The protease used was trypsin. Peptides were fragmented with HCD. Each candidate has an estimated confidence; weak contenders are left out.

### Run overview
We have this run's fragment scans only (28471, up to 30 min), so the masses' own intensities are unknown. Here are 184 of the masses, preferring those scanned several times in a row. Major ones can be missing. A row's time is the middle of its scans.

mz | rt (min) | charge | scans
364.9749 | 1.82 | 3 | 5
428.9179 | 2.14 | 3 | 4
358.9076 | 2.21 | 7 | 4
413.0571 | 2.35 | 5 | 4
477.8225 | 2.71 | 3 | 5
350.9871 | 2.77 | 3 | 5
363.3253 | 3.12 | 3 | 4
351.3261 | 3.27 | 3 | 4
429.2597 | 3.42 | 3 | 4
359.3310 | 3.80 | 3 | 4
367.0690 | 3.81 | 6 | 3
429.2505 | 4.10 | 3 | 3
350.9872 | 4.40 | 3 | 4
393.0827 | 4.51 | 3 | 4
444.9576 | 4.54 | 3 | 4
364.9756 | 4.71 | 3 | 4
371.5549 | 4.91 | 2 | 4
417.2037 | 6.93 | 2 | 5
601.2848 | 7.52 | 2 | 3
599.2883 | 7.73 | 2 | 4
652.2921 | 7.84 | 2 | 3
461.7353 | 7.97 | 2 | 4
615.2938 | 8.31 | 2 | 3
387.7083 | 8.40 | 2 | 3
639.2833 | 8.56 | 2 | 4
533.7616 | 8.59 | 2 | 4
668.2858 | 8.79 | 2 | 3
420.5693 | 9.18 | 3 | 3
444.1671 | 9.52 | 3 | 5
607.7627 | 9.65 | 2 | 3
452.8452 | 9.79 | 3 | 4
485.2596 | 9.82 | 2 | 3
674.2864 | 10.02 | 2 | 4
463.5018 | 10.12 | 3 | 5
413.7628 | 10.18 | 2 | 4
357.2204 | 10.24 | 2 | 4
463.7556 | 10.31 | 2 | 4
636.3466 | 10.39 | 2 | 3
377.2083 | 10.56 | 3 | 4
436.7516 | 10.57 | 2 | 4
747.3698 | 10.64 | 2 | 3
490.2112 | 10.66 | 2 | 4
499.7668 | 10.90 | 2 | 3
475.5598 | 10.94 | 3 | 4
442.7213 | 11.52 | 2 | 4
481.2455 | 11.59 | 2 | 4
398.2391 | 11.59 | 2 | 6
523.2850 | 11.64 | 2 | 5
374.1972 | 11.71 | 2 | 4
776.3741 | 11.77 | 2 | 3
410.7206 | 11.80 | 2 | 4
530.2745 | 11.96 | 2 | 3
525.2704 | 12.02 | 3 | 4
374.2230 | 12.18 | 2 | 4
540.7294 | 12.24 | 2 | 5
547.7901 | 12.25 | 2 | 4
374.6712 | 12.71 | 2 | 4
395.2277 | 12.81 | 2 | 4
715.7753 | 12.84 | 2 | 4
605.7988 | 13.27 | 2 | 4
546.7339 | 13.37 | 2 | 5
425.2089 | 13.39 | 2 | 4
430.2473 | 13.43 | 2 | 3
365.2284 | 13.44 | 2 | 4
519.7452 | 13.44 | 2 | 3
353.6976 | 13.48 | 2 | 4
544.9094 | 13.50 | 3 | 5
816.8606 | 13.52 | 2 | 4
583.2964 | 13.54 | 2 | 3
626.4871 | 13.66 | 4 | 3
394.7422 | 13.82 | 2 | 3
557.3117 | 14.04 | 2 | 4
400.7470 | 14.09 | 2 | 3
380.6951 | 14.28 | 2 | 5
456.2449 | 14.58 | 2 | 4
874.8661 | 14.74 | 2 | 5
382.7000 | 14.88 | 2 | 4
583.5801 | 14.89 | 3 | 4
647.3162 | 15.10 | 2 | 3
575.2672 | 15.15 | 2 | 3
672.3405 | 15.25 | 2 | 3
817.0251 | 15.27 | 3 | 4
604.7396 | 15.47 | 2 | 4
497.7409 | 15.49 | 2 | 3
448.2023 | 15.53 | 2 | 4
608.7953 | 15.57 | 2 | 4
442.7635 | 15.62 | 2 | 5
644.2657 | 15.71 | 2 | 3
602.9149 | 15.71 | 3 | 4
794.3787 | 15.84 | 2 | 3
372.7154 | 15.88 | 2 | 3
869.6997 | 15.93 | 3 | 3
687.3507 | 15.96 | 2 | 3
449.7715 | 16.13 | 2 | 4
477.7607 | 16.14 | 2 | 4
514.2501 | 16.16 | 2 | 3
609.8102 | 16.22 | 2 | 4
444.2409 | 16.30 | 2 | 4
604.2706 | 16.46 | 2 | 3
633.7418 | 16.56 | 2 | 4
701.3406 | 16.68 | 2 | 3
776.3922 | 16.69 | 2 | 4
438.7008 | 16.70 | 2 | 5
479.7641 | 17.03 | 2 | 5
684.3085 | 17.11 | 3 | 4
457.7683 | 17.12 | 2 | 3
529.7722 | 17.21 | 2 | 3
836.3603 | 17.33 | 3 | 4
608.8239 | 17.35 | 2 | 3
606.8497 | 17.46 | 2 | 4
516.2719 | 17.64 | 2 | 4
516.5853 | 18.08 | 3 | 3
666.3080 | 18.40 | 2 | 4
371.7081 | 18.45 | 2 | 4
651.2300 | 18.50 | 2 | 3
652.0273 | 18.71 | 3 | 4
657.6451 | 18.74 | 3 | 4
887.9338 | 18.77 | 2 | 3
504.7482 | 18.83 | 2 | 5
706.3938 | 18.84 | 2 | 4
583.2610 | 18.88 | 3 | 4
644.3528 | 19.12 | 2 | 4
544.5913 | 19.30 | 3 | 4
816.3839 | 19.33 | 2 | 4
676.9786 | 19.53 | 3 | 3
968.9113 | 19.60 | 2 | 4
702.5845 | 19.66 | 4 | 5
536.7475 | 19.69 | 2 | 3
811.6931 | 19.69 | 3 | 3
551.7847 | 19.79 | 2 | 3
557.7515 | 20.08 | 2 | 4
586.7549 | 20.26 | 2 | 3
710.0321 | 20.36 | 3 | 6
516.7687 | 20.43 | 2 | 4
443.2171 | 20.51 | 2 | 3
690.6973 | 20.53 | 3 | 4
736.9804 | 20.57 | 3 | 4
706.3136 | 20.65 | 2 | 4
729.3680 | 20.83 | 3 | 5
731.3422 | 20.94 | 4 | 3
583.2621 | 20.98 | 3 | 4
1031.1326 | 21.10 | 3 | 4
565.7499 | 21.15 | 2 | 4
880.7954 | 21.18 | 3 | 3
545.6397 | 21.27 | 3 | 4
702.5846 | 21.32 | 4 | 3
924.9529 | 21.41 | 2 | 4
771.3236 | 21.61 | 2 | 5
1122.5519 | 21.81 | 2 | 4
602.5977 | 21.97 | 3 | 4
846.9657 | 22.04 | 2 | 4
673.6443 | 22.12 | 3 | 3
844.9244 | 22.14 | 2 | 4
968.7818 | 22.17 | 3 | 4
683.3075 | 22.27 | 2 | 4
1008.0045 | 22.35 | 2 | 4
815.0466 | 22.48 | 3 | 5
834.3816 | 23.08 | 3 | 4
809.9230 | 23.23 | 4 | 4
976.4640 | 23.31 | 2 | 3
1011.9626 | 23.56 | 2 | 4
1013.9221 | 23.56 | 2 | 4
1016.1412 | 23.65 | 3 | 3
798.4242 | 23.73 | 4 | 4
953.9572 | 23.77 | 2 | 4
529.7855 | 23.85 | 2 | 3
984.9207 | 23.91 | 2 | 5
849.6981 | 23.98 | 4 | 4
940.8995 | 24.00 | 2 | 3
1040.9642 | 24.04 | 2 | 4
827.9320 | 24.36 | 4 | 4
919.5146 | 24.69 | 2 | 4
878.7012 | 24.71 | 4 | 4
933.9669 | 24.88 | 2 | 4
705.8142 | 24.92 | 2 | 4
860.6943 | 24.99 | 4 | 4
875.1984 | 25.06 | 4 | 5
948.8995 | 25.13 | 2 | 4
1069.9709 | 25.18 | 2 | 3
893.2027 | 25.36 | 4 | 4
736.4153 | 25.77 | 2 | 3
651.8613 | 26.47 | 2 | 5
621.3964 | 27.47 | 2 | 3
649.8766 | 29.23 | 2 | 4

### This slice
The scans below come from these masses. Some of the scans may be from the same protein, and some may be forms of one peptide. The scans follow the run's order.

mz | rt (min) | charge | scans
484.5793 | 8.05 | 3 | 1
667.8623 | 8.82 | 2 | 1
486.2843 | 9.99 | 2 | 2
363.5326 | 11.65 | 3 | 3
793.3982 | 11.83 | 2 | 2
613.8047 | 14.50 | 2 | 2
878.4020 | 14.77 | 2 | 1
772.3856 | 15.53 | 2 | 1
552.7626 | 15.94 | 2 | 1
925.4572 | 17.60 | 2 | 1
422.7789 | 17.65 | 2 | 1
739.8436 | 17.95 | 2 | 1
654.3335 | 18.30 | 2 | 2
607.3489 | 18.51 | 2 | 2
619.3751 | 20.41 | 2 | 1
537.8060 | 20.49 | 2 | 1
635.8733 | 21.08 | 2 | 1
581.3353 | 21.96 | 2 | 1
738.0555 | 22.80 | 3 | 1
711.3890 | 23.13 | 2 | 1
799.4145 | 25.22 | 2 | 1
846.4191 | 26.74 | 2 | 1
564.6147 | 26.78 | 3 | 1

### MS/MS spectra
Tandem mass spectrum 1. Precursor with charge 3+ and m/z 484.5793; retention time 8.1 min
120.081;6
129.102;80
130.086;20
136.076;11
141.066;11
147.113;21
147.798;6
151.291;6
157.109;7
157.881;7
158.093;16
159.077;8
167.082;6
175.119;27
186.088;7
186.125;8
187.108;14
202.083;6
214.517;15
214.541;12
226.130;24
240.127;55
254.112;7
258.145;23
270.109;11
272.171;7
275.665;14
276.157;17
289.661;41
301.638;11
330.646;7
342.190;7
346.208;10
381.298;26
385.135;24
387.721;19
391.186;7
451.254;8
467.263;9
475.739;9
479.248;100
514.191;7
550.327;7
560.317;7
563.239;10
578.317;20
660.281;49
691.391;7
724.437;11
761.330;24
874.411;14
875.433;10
Peptide call: RGQHVLTPGDDEK, probability 0.99
Explained peaks:
m/z 147.113: y1
m/z 276.157: y2
m/z 391.186: y3
m/z 563.239: y5
m/z 660.281: y6
m/z 330.646: y6²⁺
m/z 761.330: y7
m/z 874.411: y8
m/z 342.190: b3
m/z 479.248: b4
m/z 240.127: b4²⁺
m/z 578.317: b5
m/z 289.661: b5²⁺
m/z 691.391: b6
m/z 346.208: b6²⁺
m/z 129.102: y1-H2O
m/z 130.086: y1-NH3
m/z 258.145: y2-H2O
m/z 387.721: b7-H2O²⁺
m/z 451.254: a4
m/z 158.093: internal GQ-CO
m/z 186.088: internal GQ
m/z 270.109: internal PGD
m/z 385.135: internal PGDD

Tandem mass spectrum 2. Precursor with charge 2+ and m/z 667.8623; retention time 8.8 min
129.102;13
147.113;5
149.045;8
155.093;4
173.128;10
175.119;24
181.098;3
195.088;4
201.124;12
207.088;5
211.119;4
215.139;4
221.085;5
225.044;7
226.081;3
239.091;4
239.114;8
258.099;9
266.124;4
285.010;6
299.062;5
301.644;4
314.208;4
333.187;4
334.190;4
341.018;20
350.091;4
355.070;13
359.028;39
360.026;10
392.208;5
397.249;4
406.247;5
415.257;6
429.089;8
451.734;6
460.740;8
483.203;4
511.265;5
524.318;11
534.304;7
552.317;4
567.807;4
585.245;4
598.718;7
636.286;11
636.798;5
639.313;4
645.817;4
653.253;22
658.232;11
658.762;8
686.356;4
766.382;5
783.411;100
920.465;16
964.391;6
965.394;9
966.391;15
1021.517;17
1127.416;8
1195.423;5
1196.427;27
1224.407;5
Peptide call: SLITHPATTTHR, probability 0.99
Explained peaks:
m/z 175.119: y1
m/z 686.356: y6
m/z 783.411: y7
m/z 392.208: y7²⁺
m/z 920.465: y8
m/z 460.740: y8²⁺
m/z 1021.517: y9
m/z 511.265: y9²⁺
m/z 567.807: y10²⁺
m/z 201.124: b2
m/z 314.208: b3
m/z 415.257: b4
m/z 552.317: b5
m/z 766.382: y7-NH3
m/z 451.734: y8-H2O²⁺
m/z 397.249: b4-H2O
m/z 534.304: b5-H2O
m/z 173.128: a2
m/z 524.318: a5

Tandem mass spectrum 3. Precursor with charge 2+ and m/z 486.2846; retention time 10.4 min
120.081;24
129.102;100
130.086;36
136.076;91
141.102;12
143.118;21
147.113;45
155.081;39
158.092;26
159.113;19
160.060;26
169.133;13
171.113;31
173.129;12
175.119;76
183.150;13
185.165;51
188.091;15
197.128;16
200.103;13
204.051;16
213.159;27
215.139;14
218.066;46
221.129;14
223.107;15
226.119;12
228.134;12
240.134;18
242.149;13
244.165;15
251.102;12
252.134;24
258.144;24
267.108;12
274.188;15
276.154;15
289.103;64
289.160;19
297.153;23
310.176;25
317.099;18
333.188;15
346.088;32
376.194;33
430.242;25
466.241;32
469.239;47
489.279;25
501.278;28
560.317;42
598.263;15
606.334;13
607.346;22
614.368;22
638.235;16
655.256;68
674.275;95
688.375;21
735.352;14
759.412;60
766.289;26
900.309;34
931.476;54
Peptide call: VLAQAGVASR, probability 0.99
Explained peaks:
m/z 175.119: y1
m/z 333.188: y3
m/z 489.279: y5
m/z 560.317: y6
m/z 688.375: y7
m/z 759.412: y8
m/z 213.159: b2
m/z 158.092: y1-NH3
m/z 185.165: a2

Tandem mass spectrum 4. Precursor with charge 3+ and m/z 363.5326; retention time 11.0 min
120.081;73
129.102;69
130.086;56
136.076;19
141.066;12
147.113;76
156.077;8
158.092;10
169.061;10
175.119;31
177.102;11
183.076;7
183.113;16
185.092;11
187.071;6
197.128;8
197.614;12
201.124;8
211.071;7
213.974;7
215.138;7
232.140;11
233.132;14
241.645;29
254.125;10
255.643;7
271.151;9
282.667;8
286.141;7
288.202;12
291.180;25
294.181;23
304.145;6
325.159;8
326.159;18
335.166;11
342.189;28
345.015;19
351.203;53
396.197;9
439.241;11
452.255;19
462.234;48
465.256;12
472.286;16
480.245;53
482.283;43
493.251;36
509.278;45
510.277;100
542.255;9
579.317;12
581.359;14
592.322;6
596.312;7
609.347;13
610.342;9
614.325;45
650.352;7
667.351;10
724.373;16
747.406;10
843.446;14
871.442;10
Peptide call: ANRPAVEGFK, probability 0.99
Explained peaks:
m/z 147.113: y1
m/z 294.181: y2
m/z 351.203: y3
m/z 480.245: y4
m/z 579.317: y5
m/z 650.352: y6
m/z 747.406: y7
m/z 452.255: y8²⁺
m/z 509.278: y9²⁺
m/z 342.189: b3
m/z 439.241: b4
m/z 510.277: b5
m/z 255.643: b5²⁺
m/z 609.347: b6
m/z 129.102: y1-H2O
m/z 130.086: y1-NH3
m/z 462.234: y4-H2O
m/z 169.061: b2-NH3
m/z 325.159: b3-NH3
m/z 493.251: b5-NH3
m/z 592.322: b6-NH3
m/z 158.092: a2
m/z 482.283: a5
m/z 187.071: internal EG
m/z 271.151: internal NR
m/z 286.141: internal VEG
m/z 120.081: immonium F

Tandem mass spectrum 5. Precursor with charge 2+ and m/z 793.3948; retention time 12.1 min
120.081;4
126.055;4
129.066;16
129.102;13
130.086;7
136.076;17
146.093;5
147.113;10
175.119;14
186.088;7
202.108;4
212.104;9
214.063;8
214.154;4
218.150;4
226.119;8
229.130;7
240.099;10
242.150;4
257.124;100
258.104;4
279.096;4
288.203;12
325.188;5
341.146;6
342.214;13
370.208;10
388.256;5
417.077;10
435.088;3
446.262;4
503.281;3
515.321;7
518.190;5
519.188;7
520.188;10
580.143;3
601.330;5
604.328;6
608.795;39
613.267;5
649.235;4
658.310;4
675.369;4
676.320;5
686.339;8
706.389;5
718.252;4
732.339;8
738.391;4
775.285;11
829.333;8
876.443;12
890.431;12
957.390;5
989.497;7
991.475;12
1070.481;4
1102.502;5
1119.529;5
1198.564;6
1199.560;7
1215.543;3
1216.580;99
Peptide call: AGQIPQDSNATDQIK, probability 0.99
Explained peaks:
m/z 147.113: y1
m/z 388.256: y3
m/z 503.281: y4
m/z 604.328: y5
m/z 675.369: y6
m/z 876.443: y8
m/z 991.475: y9
m/z 1119.529: y10
m/z 1216.580: y11
m/z 608.795: y11²⁺
m/z 129.066: b2
m/z 257.124: b3
m/z 370.208: b4
m/z 129.102: y1-H2O
m/z 130.086: y1-NH3
m/z 1102.502: y10-NH3
m/z 1198.564: y11-H2O
m/z 1199.560: y11-NH3
m/z 240.099: b3-NH3
m/z 229.130: a3
m/z 342.214: a4
m/z 186.088: internal GQ
m/z 214.154: internal QI-CO
m/z 226.119: internal PQ
m/z 242.150: internal QI
m/z 341.146: internal PQD

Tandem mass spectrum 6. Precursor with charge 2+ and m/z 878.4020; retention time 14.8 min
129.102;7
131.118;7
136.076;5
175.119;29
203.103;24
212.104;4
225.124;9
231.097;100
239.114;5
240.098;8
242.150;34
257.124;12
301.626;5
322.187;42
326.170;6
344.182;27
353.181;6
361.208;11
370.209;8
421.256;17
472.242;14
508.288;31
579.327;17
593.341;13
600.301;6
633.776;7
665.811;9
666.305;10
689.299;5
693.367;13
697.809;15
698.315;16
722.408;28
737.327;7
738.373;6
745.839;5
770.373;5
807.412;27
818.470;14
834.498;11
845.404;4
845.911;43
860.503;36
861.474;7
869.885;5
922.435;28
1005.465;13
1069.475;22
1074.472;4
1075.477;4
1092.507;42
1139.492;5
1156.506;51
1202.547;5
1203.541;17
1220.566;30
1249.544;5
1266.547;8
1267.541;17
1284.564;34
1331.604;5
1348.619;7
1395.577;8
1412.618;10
Peptide call: TELQQSM[+15.9949]DNNASVFR, probability 0.99
Explained peaks:
m/z 175.119: y1
m/z 322.187: y2
m/z 421.256: y3
m/z 508.288: y4
m/z 579.327: y5
m/z 693.367: y6
m/z 807.412: y7
m/z 922.435: y8
m/z 1069.475: y9
m/z 1156.506: y10
m/z 1284.564: y11
m/z 1412.618: y12
m/z 231.097: b2
m/z 344.182: b3
m/z 472.242: b4
m/z 600.301: b5
m/z 1092.507: y10-CH4SO
m/z 1220.566: y11-CH4SO
m/z 1266.547: y11-H2O
m/z 1267.541: y11-NH3
m/z 633.776: y11-H2O²⁺
m/z 1348.619: y12-CH4SO
m/z 697.809: y12-H2O²⁺
m/z 326.170: b3-H2O
m/z 770.373: b7-CH4SO
m/z 203.103: a2
m/z 869.885: precursor-NH3²⁺
m/z 242.150: internal LQ
m/z 257.124: internal QQ
m/z 370.209: internal LQQ
m/z 698.315: y12-H2O²⁺ iso1

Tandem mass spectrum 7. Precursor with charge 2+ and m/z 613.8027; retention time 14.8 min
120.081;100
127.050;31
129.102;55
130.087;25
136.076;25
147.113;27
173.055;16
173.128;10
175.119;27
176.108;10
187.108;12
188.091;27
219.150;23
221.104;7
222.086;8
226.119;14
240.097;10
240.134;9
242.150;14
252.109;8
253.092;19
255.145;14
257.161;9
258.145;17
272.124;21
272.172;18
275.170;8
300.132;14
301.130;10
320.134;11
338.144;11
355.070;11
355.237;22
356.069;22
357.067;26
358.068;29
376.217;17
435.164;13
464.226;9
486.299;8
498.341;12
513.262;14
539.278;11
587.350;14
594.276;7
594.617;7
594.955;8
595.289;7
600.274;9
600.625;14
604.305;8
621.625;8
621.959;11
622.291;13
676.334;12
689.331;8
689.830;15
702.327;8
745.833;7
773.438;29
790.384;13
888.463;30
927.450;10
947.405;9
Peptide call: EAHDWTLTPR at M+1, probability 0.99
Explained peaks:
m/z 175.119: y1
m/z 272.172: y2
m/z 486.299: y4
m/z 587.350: y5
m/z 773.438: y6
m/z 888.463: y7
m/z 513.262: y8²⁺
m/z 338.144: b3
m/z 320.134: b5²⁺
m/z 255.145: y2-NH3
m/z 435.164: b4-H2O
m/z 604.305: precursor-H2O²⁺

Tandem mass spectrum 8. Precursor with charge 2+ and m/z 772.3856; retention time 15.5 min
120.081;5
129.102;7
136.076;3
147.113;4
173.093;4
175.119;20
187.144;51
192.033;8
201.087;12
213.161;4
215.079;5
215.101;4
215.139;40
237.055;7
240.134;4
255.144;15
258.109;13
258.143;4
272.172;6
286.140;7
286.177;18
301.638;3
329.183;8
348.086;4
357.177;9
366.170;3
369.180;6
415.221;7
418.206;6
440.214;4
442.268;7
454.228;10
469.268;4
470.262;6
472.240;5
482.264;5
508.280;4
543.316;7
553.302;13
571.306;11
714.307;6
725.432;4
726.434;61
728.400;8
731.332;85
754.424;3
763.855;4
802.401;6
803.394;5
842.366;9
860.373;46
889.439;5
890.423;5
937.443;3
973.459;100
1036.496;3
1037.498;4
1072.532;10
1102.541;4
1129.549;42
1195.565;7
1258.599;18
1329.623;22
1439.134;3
Peptide call: TLAEGVIEPSEQDR, probability 0.99
Explained peaks:
m/z 175.119: y1
m/z 418.206: y3
m/z 731.332: y6
m/z 860.373: y7
m/z 973.459: y8
m/z 1072.532: y9
m/z 1129.549: y10
m/z 1258.599: y11
m/z 1329.623: y12
m/z 215.139: b2
m/z 286.177: b3
m/z 415.221: b4
m/z 472.240: b5
m/z 571.306: b6
m/z 714.307: y6-NH3
m/z 842.366: y7-H2O
m/z 454.228: b5-H2O
m/z 553.302: b6-H2O
m/z 187.144: a2
m/z 543.316: a6
m/z 173.093: internal AE-CO
m/z 201.087: internal AE
m/z 213.161: internal VI
m/z 258.109: internal EQ
m/z 286.140: internal EGV
m/z 357.177: internal AEGV

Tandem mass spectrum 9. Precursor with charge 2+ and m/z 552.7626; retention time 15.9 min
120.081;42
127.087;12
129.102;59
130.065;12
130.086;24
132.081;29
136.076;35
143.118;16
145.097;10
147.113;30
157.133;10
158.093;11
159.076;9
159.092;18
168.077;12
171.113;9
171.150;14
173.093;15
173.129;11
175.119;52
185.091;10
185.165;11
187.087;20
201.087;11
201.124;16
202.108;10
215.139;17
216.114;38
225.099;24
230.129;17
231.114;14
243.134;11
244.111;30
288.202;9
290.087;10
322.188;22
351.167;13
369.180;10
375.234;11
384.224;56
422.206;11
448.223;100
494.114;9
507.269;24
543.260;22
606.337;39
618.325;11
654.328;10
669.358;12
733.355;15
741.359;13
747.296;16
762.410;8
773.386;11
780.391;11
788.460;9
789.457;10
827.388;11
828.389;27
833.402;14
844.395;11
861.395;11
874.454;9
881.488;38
Peptide call: GWQDGIPGM[+15.9949]K, probability 0.85; none of these, probability 0.15
Explained peaks:
m/z 147.113: y1
m/z 351.167: y3
m/z 448.223: y4
m/z 618.325: y6
m/z 733.355: y7
m/z 244.111: b2
m/z 129.102: y1-H2O
m/z 130.086: y1-NH3
m/z 384.224: y4-CH4SO
m/z 669.358: y7-CH4SO
m/z 844.395: y8-NH3
m/z 422.206: y8-H2O²⁺
m/z 216.114: a2
m/z 159.092: immonium W

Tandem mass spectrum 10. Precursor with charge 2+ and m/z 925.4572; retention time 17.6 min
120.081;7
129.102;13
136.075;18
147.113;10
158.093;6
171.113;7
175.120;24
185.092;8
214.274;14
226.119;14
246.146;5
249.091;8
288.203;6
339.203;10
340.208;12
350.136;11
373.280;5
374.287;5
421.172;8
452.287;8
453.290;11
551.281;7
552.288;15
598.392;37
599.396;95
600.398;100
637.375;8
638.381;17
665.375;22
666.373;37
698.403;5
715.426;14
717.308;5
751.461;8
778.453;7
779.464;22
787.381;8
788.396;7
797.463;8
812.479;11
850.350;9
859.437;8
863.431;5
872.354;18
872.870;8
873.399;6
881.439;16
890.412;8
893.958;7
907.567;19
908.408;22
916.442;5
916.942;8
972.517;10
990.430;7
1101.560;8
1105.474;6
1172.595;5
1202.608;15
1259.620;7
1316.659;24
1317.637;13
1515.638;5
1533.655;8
Peptide call: YADALGSAELAQNSVQGR, probability 0.99
Explained peaks:
m/z 175.120: y1
m/z 788.396: y7
m/z 859.437: y8
m/z 972.517: y9
m/z 1101.560: y10
m/z 551.281: y10²⁺
m/z 1172.595: y11
m/z 1259.620: y12
m/z 1316.659: y13
m/z 350.136: b3
m/z 421.172: b4
m/z 158.093: y1-NH3
m/z 916.442: precursor-H2O²⁺
m/z 916.942: precursor-NH3²⁺
m/z 136.075: immonium Y

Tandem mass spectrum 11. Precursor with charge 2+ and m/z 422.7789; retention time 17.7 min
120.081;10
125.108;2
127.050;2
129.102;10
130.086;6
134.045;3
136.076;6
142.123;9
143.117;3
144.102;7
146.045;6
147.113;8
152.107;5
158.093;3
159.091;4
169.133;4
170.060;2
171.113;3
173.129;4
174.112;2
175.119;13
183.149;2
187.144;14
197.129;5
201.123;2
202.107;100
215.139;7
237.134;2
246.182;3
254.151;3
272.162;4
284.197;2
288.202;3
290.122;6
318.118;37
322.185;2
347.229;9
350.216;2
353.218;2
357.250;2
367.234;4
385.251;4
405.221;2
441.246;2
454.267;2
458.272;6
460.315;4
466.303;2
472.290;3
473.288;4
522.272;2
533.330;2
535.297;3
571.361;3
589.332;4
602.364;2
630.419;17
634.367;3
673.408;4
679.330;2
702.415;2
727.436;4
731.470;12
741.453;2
Peptide call: LTGLITVK, probability 0.99
Explained peaks:
m/z 147.113: y1
m/z 246.182: y2
m/z 347.229: y3
m/z 460.315: y4
m/z 630.419: y6
m/z 731.470: y7
m/z 215.139: b2
m/z 272.162: b3
m/z 385.251: b4
m/z 129.102: y1-H2O
m/z 130.086: y1-NH3
m/z 197.129: b2-H2O
m/z 254.151: b3-H2O
m/z 367.234: b4-H2O
m/z 187.144: a2
m/z 357.250: a4
m/z 284.197: internal GLI

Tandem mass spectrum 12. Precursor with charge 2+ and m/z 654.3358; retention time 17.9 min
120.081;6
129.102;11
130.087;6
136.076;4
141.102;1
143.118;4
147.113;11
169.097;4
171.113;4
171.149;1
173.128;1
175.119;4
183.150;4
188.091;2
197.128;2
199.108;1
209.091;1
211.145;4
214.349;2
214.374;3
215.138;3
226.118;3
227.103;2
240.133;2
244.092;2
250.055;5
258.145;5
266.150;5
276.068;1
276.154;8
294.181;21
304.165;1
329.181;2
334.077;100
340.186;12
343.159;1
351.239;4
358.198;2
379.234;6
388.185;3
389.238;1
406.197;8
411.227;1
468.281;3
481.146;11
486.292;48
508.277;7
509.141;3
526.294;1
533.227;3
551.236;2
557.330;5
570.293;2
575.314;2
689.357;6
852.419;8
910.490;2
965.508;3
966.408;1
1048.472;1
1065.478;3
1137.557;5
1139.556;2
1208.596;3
Peptide call: VAGDLYNSLAER, probability 0.90
Explained peaks:
m/z 175.119: y1
m/z 304.165: y2
m/z 575.314: y5
m/z 689.357: y6
m/z 852.419: y7
m/z 965.508: y8
m/z 1137.557: y10
m/z 1208.596: y11
m/z 171.113: b2
m/z 343.159: b4
m/z 143.118: a2
m/z 136.076: immonium Y

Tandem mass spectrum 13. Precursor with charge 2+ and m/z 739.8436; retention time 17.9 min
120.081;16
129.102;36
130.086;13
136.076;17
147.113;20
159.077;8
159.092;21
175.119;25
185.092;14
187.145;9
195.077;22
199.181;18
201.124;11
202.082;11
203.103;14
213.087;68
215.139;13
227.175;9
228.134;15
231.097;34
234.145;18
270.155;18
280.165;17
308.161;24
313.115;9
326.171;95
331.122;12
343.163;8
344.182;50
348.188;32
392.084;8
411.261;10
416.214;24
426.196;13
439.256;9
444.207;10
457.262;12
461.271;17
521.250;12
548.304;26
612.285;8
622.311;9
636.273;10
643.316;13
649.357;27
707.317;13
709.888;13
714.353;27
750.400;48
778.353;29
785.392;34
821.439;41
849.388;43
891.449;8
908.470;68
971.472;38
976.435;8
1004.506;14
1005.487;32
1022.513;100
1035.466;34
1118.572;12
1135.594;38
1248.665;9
Peptide call: TGDGLWAAADQM[+15.9949]AR, probability 0.90
Explained peaks:
m/z 175.119: y1
m/z 521.250: y4
m/z 636.273: y5
m/z 707.317: y6
m/z 778.353: y7
m/z 849.388: y8
m/z 1035.466: y9
m/z 159.077: b2
m/z 331.122: b4
m/z 444.207: b5
m/z 643.316: y6-CH4SO
m/z 714.353: y7-CH4SO
m/z 785.392: y8-CH4SO
m/z 971.472: y9-CH4SO
m/z 313.115: b4-H2O
m/z 426.196: b5-H2O
m/z 612.285: b6-H2O
m/z 416.214: a5
m/z 159.092: immonium W

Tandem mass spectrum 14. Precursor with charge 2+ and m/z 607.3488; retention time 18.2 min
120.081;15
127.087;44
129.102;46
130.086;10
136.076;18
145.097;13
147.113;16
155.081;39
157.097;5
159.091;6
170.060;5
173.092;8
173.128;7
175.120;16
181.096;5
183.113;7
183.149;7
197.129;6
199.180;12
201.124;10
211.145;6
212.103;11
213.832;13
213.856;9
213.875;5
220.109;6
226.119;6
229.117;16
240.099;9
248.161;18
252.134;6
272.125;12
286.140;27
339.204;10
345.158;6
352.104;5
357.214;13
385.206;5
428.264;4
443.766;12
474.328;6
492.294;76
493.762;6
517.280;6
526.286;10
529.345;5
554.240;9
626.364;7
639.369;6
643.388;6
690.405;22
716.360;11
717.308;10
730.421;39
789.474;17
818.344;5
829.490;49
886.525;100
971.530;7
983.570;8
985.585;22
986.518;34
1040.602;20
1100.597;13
Peptide call: IDGVVSNAGILR, probability 0.99
Explained peaks:
m/z 175.120: y1
m/z 529.345: y5
m/z 643.388: y6
m/z 730.421: y7
m/z 829.490: y8
m/z 985.585: y10
m/z 1100.597: y11
m/z 229.117: b2
m/z 286.140: b3
m/z 385.206: b4
m/z 626.364: y6-NH3
m/z 201.124: a2
m/z 357.214: a4
m/z 272.125: internal DGV

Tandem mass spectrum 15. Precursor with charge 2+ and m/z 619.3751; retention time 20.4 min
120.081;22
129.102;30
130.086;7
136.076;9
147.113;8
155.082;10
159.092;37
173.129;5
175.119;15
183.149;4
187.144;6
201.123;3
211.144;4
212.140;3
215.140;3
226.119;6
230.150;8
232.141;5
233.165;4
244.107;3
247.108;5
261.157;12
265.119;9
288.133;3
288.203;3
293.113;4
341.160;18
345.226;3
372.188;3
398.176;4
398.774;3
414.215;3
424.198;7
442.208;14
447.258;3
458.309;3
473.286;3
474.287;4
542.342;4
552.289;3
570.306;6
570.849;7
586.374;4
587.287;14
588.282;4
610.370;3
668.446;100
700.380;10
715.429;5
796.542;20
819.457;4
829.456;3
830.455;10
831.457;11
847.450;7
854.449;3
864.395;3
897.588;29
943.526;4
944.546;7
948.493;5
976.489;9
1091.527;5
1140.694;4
Peptide call: PGWTKPIIIGR, probability 0.99
Explained peaks:
m/z 175.119: y1
m/z 232.141: y2
m/z 345.226: y3
m/z 458.309: y4
m/z 668.446: y6
m/z 796.542: y7
m/z 398.774: y7²⁺
m/z 897.588: y8
m/z 542.342: y9²⁺
m/z 1140.694: y10
m/z 570.849: y10²⁺
m/z 155.082: b2
m/z 341.160: b3
m/z 442.208: b4
m/z 570.306: b5
m/z 424.198: b4-H2O
m/z 552.289: b5-H2O
m/z 414.215: a4
m/z 610.370: precursor-H2O²⁺
m/z 183.149: internal PI-CO
m/z 211.144: internal PI
m/z 212.140: internal TK-H2O
m/z 230.150: internal TK
m/z 244.107: internal GW
m/z 288.133: internal WT
m/z 159.092: immonium W

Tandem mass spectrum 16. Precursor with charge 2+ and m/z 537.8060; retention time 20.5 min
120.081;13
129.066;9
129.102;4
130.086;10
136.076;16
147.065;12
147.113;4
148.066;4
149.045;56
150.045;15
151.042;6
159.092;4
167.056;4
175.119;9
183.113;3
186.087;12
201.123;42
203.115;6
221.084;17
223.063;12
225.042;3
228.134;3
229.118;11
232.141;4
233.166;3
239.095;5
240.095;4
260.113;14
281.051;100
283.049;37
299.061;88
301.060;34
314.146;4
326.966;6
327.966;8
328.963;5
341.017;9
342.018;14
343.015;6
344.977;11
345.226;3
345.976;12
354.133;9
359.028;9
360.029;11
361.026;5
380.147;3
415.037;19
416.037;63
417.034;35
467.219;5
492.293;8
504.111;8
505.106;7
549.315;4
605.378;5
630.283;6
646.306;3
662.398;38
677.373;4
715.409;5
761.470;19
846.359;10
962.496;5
Peptide call: GAGQVGLFLGR, probability 0.90
Explained peaks:
m/z 175.119: y1
m/z 232.141: y2
m/z 345.226: y3
m/z 492.293: y4
m/z 605.378: y5
m/z 662.398: y6
m/z 761.470: y7
m/z 129.066: b2
m/z 186.087: b3
m/z 314.146: b4
m/z 120.081: immonium F

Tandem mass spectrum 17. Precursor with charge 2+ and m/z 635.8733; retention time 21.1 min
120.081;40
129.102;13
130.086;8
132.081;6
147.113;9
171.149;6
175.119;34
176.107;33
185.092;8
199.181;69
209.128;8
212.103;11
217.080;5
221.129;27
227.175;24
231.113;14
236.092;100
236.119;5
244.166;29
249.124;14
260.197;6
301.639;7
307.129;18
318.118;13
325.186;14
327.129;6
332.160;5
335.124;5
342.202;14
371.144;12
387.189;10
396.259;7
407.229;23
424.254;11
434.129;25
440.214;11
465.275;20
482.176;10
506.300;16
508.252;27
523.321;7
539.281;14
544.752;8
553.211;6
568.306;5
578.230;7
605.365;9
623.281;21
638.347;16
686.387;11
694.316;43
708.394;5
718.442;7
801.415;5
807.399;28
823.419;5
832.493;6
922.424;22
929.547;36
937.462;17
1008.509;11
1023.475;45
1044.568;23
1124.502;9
Peptide call: LLDPNLVVYPK, probability 0.99
Explained peaks:
m/z 147.113: y1
m/z 244.166: y2
m/z 407.229: y3
m/z 506.300: y4
m/z 605.365: y5
m/z 718.442: y6
m/z 832.493: y7
m/z 929.547: y8
m/z 465.275: y8²⁺
m/z 1044.568: y9
m/z 227.175: b2
m/z 342.202: b3
m/z 129.102: y1-H2O
m/z 130.086: y1-NH3
m/z 199.181: a2
m/z 325.186: internal PNL
m/z 327.129: internal DPN
m/z 424.254: internal PNLV
m/z 440.214: internal LDPN
m/z 523.321: internal PNLVV
m/z 686.387: internal PNLVVY

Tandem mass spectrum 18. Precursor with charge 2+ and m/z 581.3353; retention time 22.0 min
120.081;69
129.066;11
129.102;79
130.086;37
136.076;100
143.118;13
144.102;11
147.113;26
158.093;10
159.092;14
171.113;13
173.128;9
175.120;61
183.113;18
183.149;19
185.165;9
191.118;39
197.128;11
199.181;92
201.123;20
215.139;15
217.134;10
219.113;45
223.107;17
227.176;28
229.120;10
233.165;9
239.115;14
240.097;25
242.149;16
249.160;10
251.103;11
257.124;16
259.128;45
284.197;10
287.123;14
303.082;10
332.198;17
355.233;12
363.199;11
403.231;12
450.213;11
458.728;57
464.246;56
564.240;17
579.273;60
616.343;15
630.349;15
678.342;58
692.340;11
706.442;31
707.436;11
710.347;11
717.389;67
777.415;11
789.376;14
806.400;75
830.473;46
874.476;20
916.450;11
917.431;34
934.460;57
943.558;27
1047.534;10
Peptide call: AFLITNVVER, probability 0.95
Explained peaks:
m/z 175.120: y1
m/z 403.231: y3
m/z 616.343: y5
m/z 717.389: y6
m/z 830.473: y7
m/z 943.558: y8
m/z 219.113: b2
m/z 332.198: b3
m/z 158.093: y1-NH3
m/z 191.118: a2
m/z 120.081: immonium F

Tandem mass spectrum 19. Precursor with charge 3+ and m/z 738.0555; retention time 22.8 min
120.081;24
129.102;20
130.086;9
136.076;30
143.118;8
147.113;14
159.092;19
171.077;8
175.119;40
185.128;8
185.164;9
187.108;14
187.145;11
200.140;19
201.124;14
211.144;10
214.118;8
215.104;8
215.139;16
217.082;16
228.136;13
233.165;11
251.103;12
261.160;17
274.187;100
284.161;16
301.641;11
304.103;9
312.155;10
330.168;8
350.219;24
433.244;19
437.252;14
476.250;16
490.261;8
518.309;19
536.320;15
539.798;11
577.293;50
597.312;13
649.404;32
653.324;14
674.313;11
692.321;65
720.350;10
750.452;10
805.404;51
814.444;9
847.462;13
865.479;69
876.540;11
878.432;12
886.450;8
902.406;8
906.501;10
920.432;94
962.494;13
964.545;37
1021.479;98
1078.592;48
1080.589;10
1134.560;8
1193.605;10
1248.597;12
Peptide call: VLHSVLTDVNLTDLDTSDVR, probability 0.99
Explained peaks:
m/z 175.119: y1
m/z 274.187: y2
m/z 476.250: y4
m/z 577.293: y5
m/z 692.321: y6
m/z 805.404: y7
m/z 920.432: y8
m/z 1021.479: y9
m/z 1134.560: y10
m/z 1248.597: y11
m/z 350.219: b3
m/z 437.252: b4
m/z 536.320: b5
m/z 649.404: b6
m/z 750.452: b7
m/z 865.479: b8
m/z 433.244: b8²⁺
m/z 964.545: b9
m/z 1078.592: b10
m/z 539.798: b10²⁺
m/z 674.313: y6-H2O
m/z 518.309: b5-H2O
m/z 847.462: b8-H2O
m/z 185.164: a2
m/z 187.108: internal SV
m/z 187.145: internal LT-CO
m/z 200.140: internal NL-CO
m/z 214.118: internal VN
m/z 215.104: internal DV
m/z 215.139: internal LT
m/z 217.082: internal TD
m/z 228.136: internal NL
m/z 312.155: internal LTD-H2O
m/z 330.168: internal LTD

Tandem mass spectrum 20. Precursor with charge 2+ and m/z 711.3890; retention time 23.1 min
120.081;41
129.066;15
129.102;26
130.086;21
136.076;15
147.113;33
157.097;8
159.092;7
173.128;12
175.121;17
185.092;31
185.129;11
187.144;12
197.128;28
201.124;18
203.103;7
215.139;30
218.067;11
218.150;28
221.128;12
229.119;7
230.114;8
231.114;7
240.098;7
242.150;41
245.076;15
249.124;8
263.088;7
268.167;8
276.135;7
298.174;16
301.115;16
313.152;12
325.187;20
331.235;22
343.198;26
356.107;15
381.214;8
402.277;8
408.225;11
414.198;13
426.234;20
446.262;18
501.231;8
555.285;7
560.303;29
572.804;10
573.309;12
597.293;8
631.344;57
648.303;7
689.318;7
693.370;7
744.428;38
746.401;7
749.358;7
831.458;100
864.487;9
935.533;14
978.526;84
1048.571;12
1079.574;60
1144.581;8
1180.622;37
Peptide call: GALTTFSLANDLAK, probability 0.99
Explained peaks:
m/z 147.113: y1
m/z 218.150: y2
m/z 331.235: y3
m/z 446.262: y4
m/z 560.303: y5
m/z 631.344: y6
m/z 744.428: y7
m/z 831.458: y8
m/z 978.526: y9
m/z 1079.574: y10
m/z 1180.622: y11
m/z 129.066: b2
m/z 242.150: b3
m/z 343.198: b4
m/z 129.102: y1-H2O
m/z 130.086: y1-NH3
m/z 201.124: y2-NH3
m/z 325.187: b4-H2O
m/z 426.234: b5-H2O
m/z 573.309: b6-H2O
m/z 185.092: internal TT-H2O
m/z 185.129: internal AL
m/z 187.144: internal LT-CO
m/z 197.128: internal LT-H2O
m/z 203.103: internal TT
m/z 215.139: internal LT
m/z 221.128: internal TF-CO
m/z 229.119: internal DL
m/z 231.114: internal TF-H2O
m/z 249.124: internal TF
m/z 301.115: internal AND
m/z 414.198: internal LAND
m/z 120.081: immonium F

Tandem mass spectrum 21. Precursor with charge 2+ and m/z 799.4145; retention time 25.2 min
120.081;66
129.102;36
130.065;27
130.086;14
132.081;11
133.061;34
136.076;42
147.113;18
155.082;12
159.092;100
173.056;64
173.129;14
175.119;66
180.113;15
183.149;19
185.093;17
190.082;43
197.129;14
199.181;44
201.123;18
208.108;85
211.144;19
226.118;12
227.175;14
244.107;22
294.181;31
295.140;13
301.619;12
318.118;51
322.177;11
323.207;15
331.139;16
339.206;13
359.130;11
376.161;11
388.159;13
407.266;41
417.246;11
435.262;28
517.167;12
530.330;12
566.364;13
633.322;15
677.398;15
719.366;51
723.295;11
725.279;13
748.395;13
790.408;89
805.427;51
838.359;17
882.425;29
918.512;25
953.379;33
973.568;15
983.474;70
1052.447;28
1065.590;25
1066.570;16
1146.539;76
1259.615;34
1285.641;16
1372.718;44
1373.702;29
Peptide call: QPIIYTYPNFWR, probability 0.99
Explained peaks:
m/z 175.119: y1
m/z 719.366: y5
m/z 882.425: y6
m/z 983.474: y7
m/z 1146.539: y8
m/z 1259.615: y9
m/z 1372.718: y10
m/z 226.118: b2
m/z 339.206: b3
m/z 208.108: b2-H2O
m/z 322.177: b3-NH3
m/z 435.262: b4-NH3
m/z 790.408: precursor-H2O²⁺
m/z 183.149: internal PI-CO
m/z 199.181: internal II-CO
m/z 211.144: internal PI
m/z 227.175: internal II
m/z 120.081: immonium F
m/z 136.076: immonium Y
m/z 159.092: immonium W

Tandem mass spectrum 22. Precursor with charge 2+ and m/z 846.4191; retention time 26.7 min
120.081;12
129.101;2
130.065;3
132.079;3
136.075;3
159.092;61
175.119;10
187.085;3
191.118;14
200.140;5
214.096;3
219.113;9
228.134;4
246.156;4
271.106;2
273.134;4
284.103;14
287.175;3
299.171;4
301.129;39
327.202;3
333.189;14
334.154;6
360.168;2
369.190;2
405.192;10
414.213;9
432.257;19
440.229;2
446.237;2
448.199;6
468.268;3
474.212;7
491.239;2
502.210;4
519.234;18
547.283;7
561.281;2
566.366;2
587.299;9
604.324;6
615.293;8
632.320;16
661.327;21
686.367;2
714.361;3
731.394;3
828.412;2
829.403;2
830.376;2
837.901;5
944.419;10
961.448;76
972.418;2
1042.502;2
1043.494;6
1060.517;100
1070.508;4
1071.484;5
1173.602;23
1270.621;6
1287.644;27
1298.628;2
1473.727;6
Peptide call: AFWNIVNWNDVSAR, probability 0.99
Explained peaks:
m/z 175.119: y1
m/z 246.156: y2
m/z 333.189: y3
m/z 432.257: y4
m/z 547.283: y5
m/z 661.327: y6
m/z 961.448: y8
m/z 1060.517: y9
m/z 1173.602: y10
m/z 587.299: y10²⁺
m/z 1287.644: y11
m/z 1473.727: y12
m/z 219.113: b2
m/z 405.192: b3
m/z 519.234: b4
m/z 632.320: b5
m/z 731.394: b6
m/z 829.403: y7-H2O
m/z 830.376: y7-NH3
m/z 944.419: y8-NH3
m/z 1042.502: y9-H2O
m/z 1043.494: y9-NH3
m/z 1270.621: y11-NH3
m/z 502.210: b4-NH3
m/z 615.293: b5-NH3
m/z 714.361: b6-NH3
m/z 828.412: b7-NH3
m/z 191.118: a2
m/z 491.239: a4
m/z 604.324: a5
m/z 837.901: precursor-NH3²⁺
m/z 200.140: internal NI-CO
m/z 228.134: internal NI
m/z 273.134: internal WN-CO
m/z 301.129: internal WN
m/z 327.202: internal NIV
m/z 334.154: internal FW
m/z 414.213: internal WNI
m/z 448.199: internal FWN
m/z 561.281: internal FWNI
m/z 120.081: immonium F
m/z 159.092: immonium W

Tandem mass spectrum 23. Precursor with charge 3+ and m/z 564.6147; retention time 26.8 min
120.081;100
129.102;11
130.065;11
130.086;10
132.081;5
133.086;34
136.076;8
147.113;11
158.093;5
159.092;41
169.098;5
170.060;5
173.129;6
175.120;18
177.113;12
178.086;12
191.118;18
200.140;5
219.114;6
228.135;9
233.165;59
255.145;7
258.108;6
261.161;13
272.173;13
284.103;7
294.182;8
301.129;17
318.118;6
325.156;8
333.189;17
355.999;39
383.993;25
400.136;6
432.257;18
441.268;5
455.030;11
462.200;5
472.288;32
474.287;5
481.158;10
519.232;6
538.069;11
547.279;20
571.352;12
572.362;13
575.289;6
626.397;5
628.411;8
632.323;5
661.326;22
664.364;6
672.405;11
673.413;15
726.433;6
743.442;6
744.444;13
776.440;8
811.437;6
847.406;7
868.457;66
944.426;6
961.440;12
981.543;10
Same neutral mass as scan 22, in a different charge state and at about the same time. The peaks in common include that scan's b4, b5, y1, y3, y4, y5, y6 and y8.
Peptide call: AFWNIVNWNDVSAR, probability 0.99
Explained peaks:
m/z 175.120: y1
m/z 333.189: y3
m/z 432.257: y4
m/z 547.279: y5
m/z 661.326: y6
m/z 847.406: y7
m/z 961.440: y8
m/z 219.114: b2
m/z 519.232: b4
m/z 632.323: b5
m/z 158.093: y1-NH3
m/z 944.426: y8-NH3
m/z 191.118: a2
m/z 120.081: immonium F
m/z 159.092: immonium W

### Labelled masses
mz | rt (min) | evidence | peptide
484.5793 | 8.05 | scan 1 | RGQHVLTPGDDEK
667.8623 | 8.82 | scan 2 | SLITHPATTTHR
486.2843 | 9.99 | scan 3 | VLAQAGVASR
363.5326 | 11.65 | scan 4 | ANRPAVEGFK
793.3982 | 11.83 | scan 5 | AGQIPQDSNATDQIK
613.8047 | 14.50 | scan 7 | EAHDWTLTPR at M+1
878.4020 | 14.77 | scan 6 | TELQQSM[+15.9949]DNNASVFR
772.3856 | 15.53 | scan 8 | TLAEGVIEPSEQDR
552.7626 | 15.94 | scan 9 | GWQDGIPGM[+15.9949]K
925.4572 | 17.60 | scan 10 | YADALGSAELAQNSVQGR
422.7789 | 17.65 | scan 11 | LTGLITVK
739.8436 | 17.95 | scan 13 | TGDGLWAAADQM[+15.9949]AR
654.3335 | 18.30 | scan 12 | VAGDLYNSLAER
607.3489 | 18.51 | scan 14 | IDGVVSNAGILR
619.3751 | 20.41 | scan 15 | PGWTKPIIIGR
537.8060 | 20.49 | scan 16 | GAGQVGLFLGR
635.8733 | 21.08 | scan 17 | LLDPNLVVYPK
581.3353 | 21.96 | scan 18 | AFLITNVVER
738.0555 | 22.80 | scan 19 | VLHSVLTDVNLTDLDTSDVR
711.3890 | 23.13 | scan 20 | GALTTFSLANDLAK
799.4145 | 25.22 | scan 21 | QPIIYTYPNFWR
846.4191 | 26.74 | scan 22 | AFWNIVNWNDVSAR
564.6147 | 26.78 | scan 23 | AFWNIVNWNDVSAR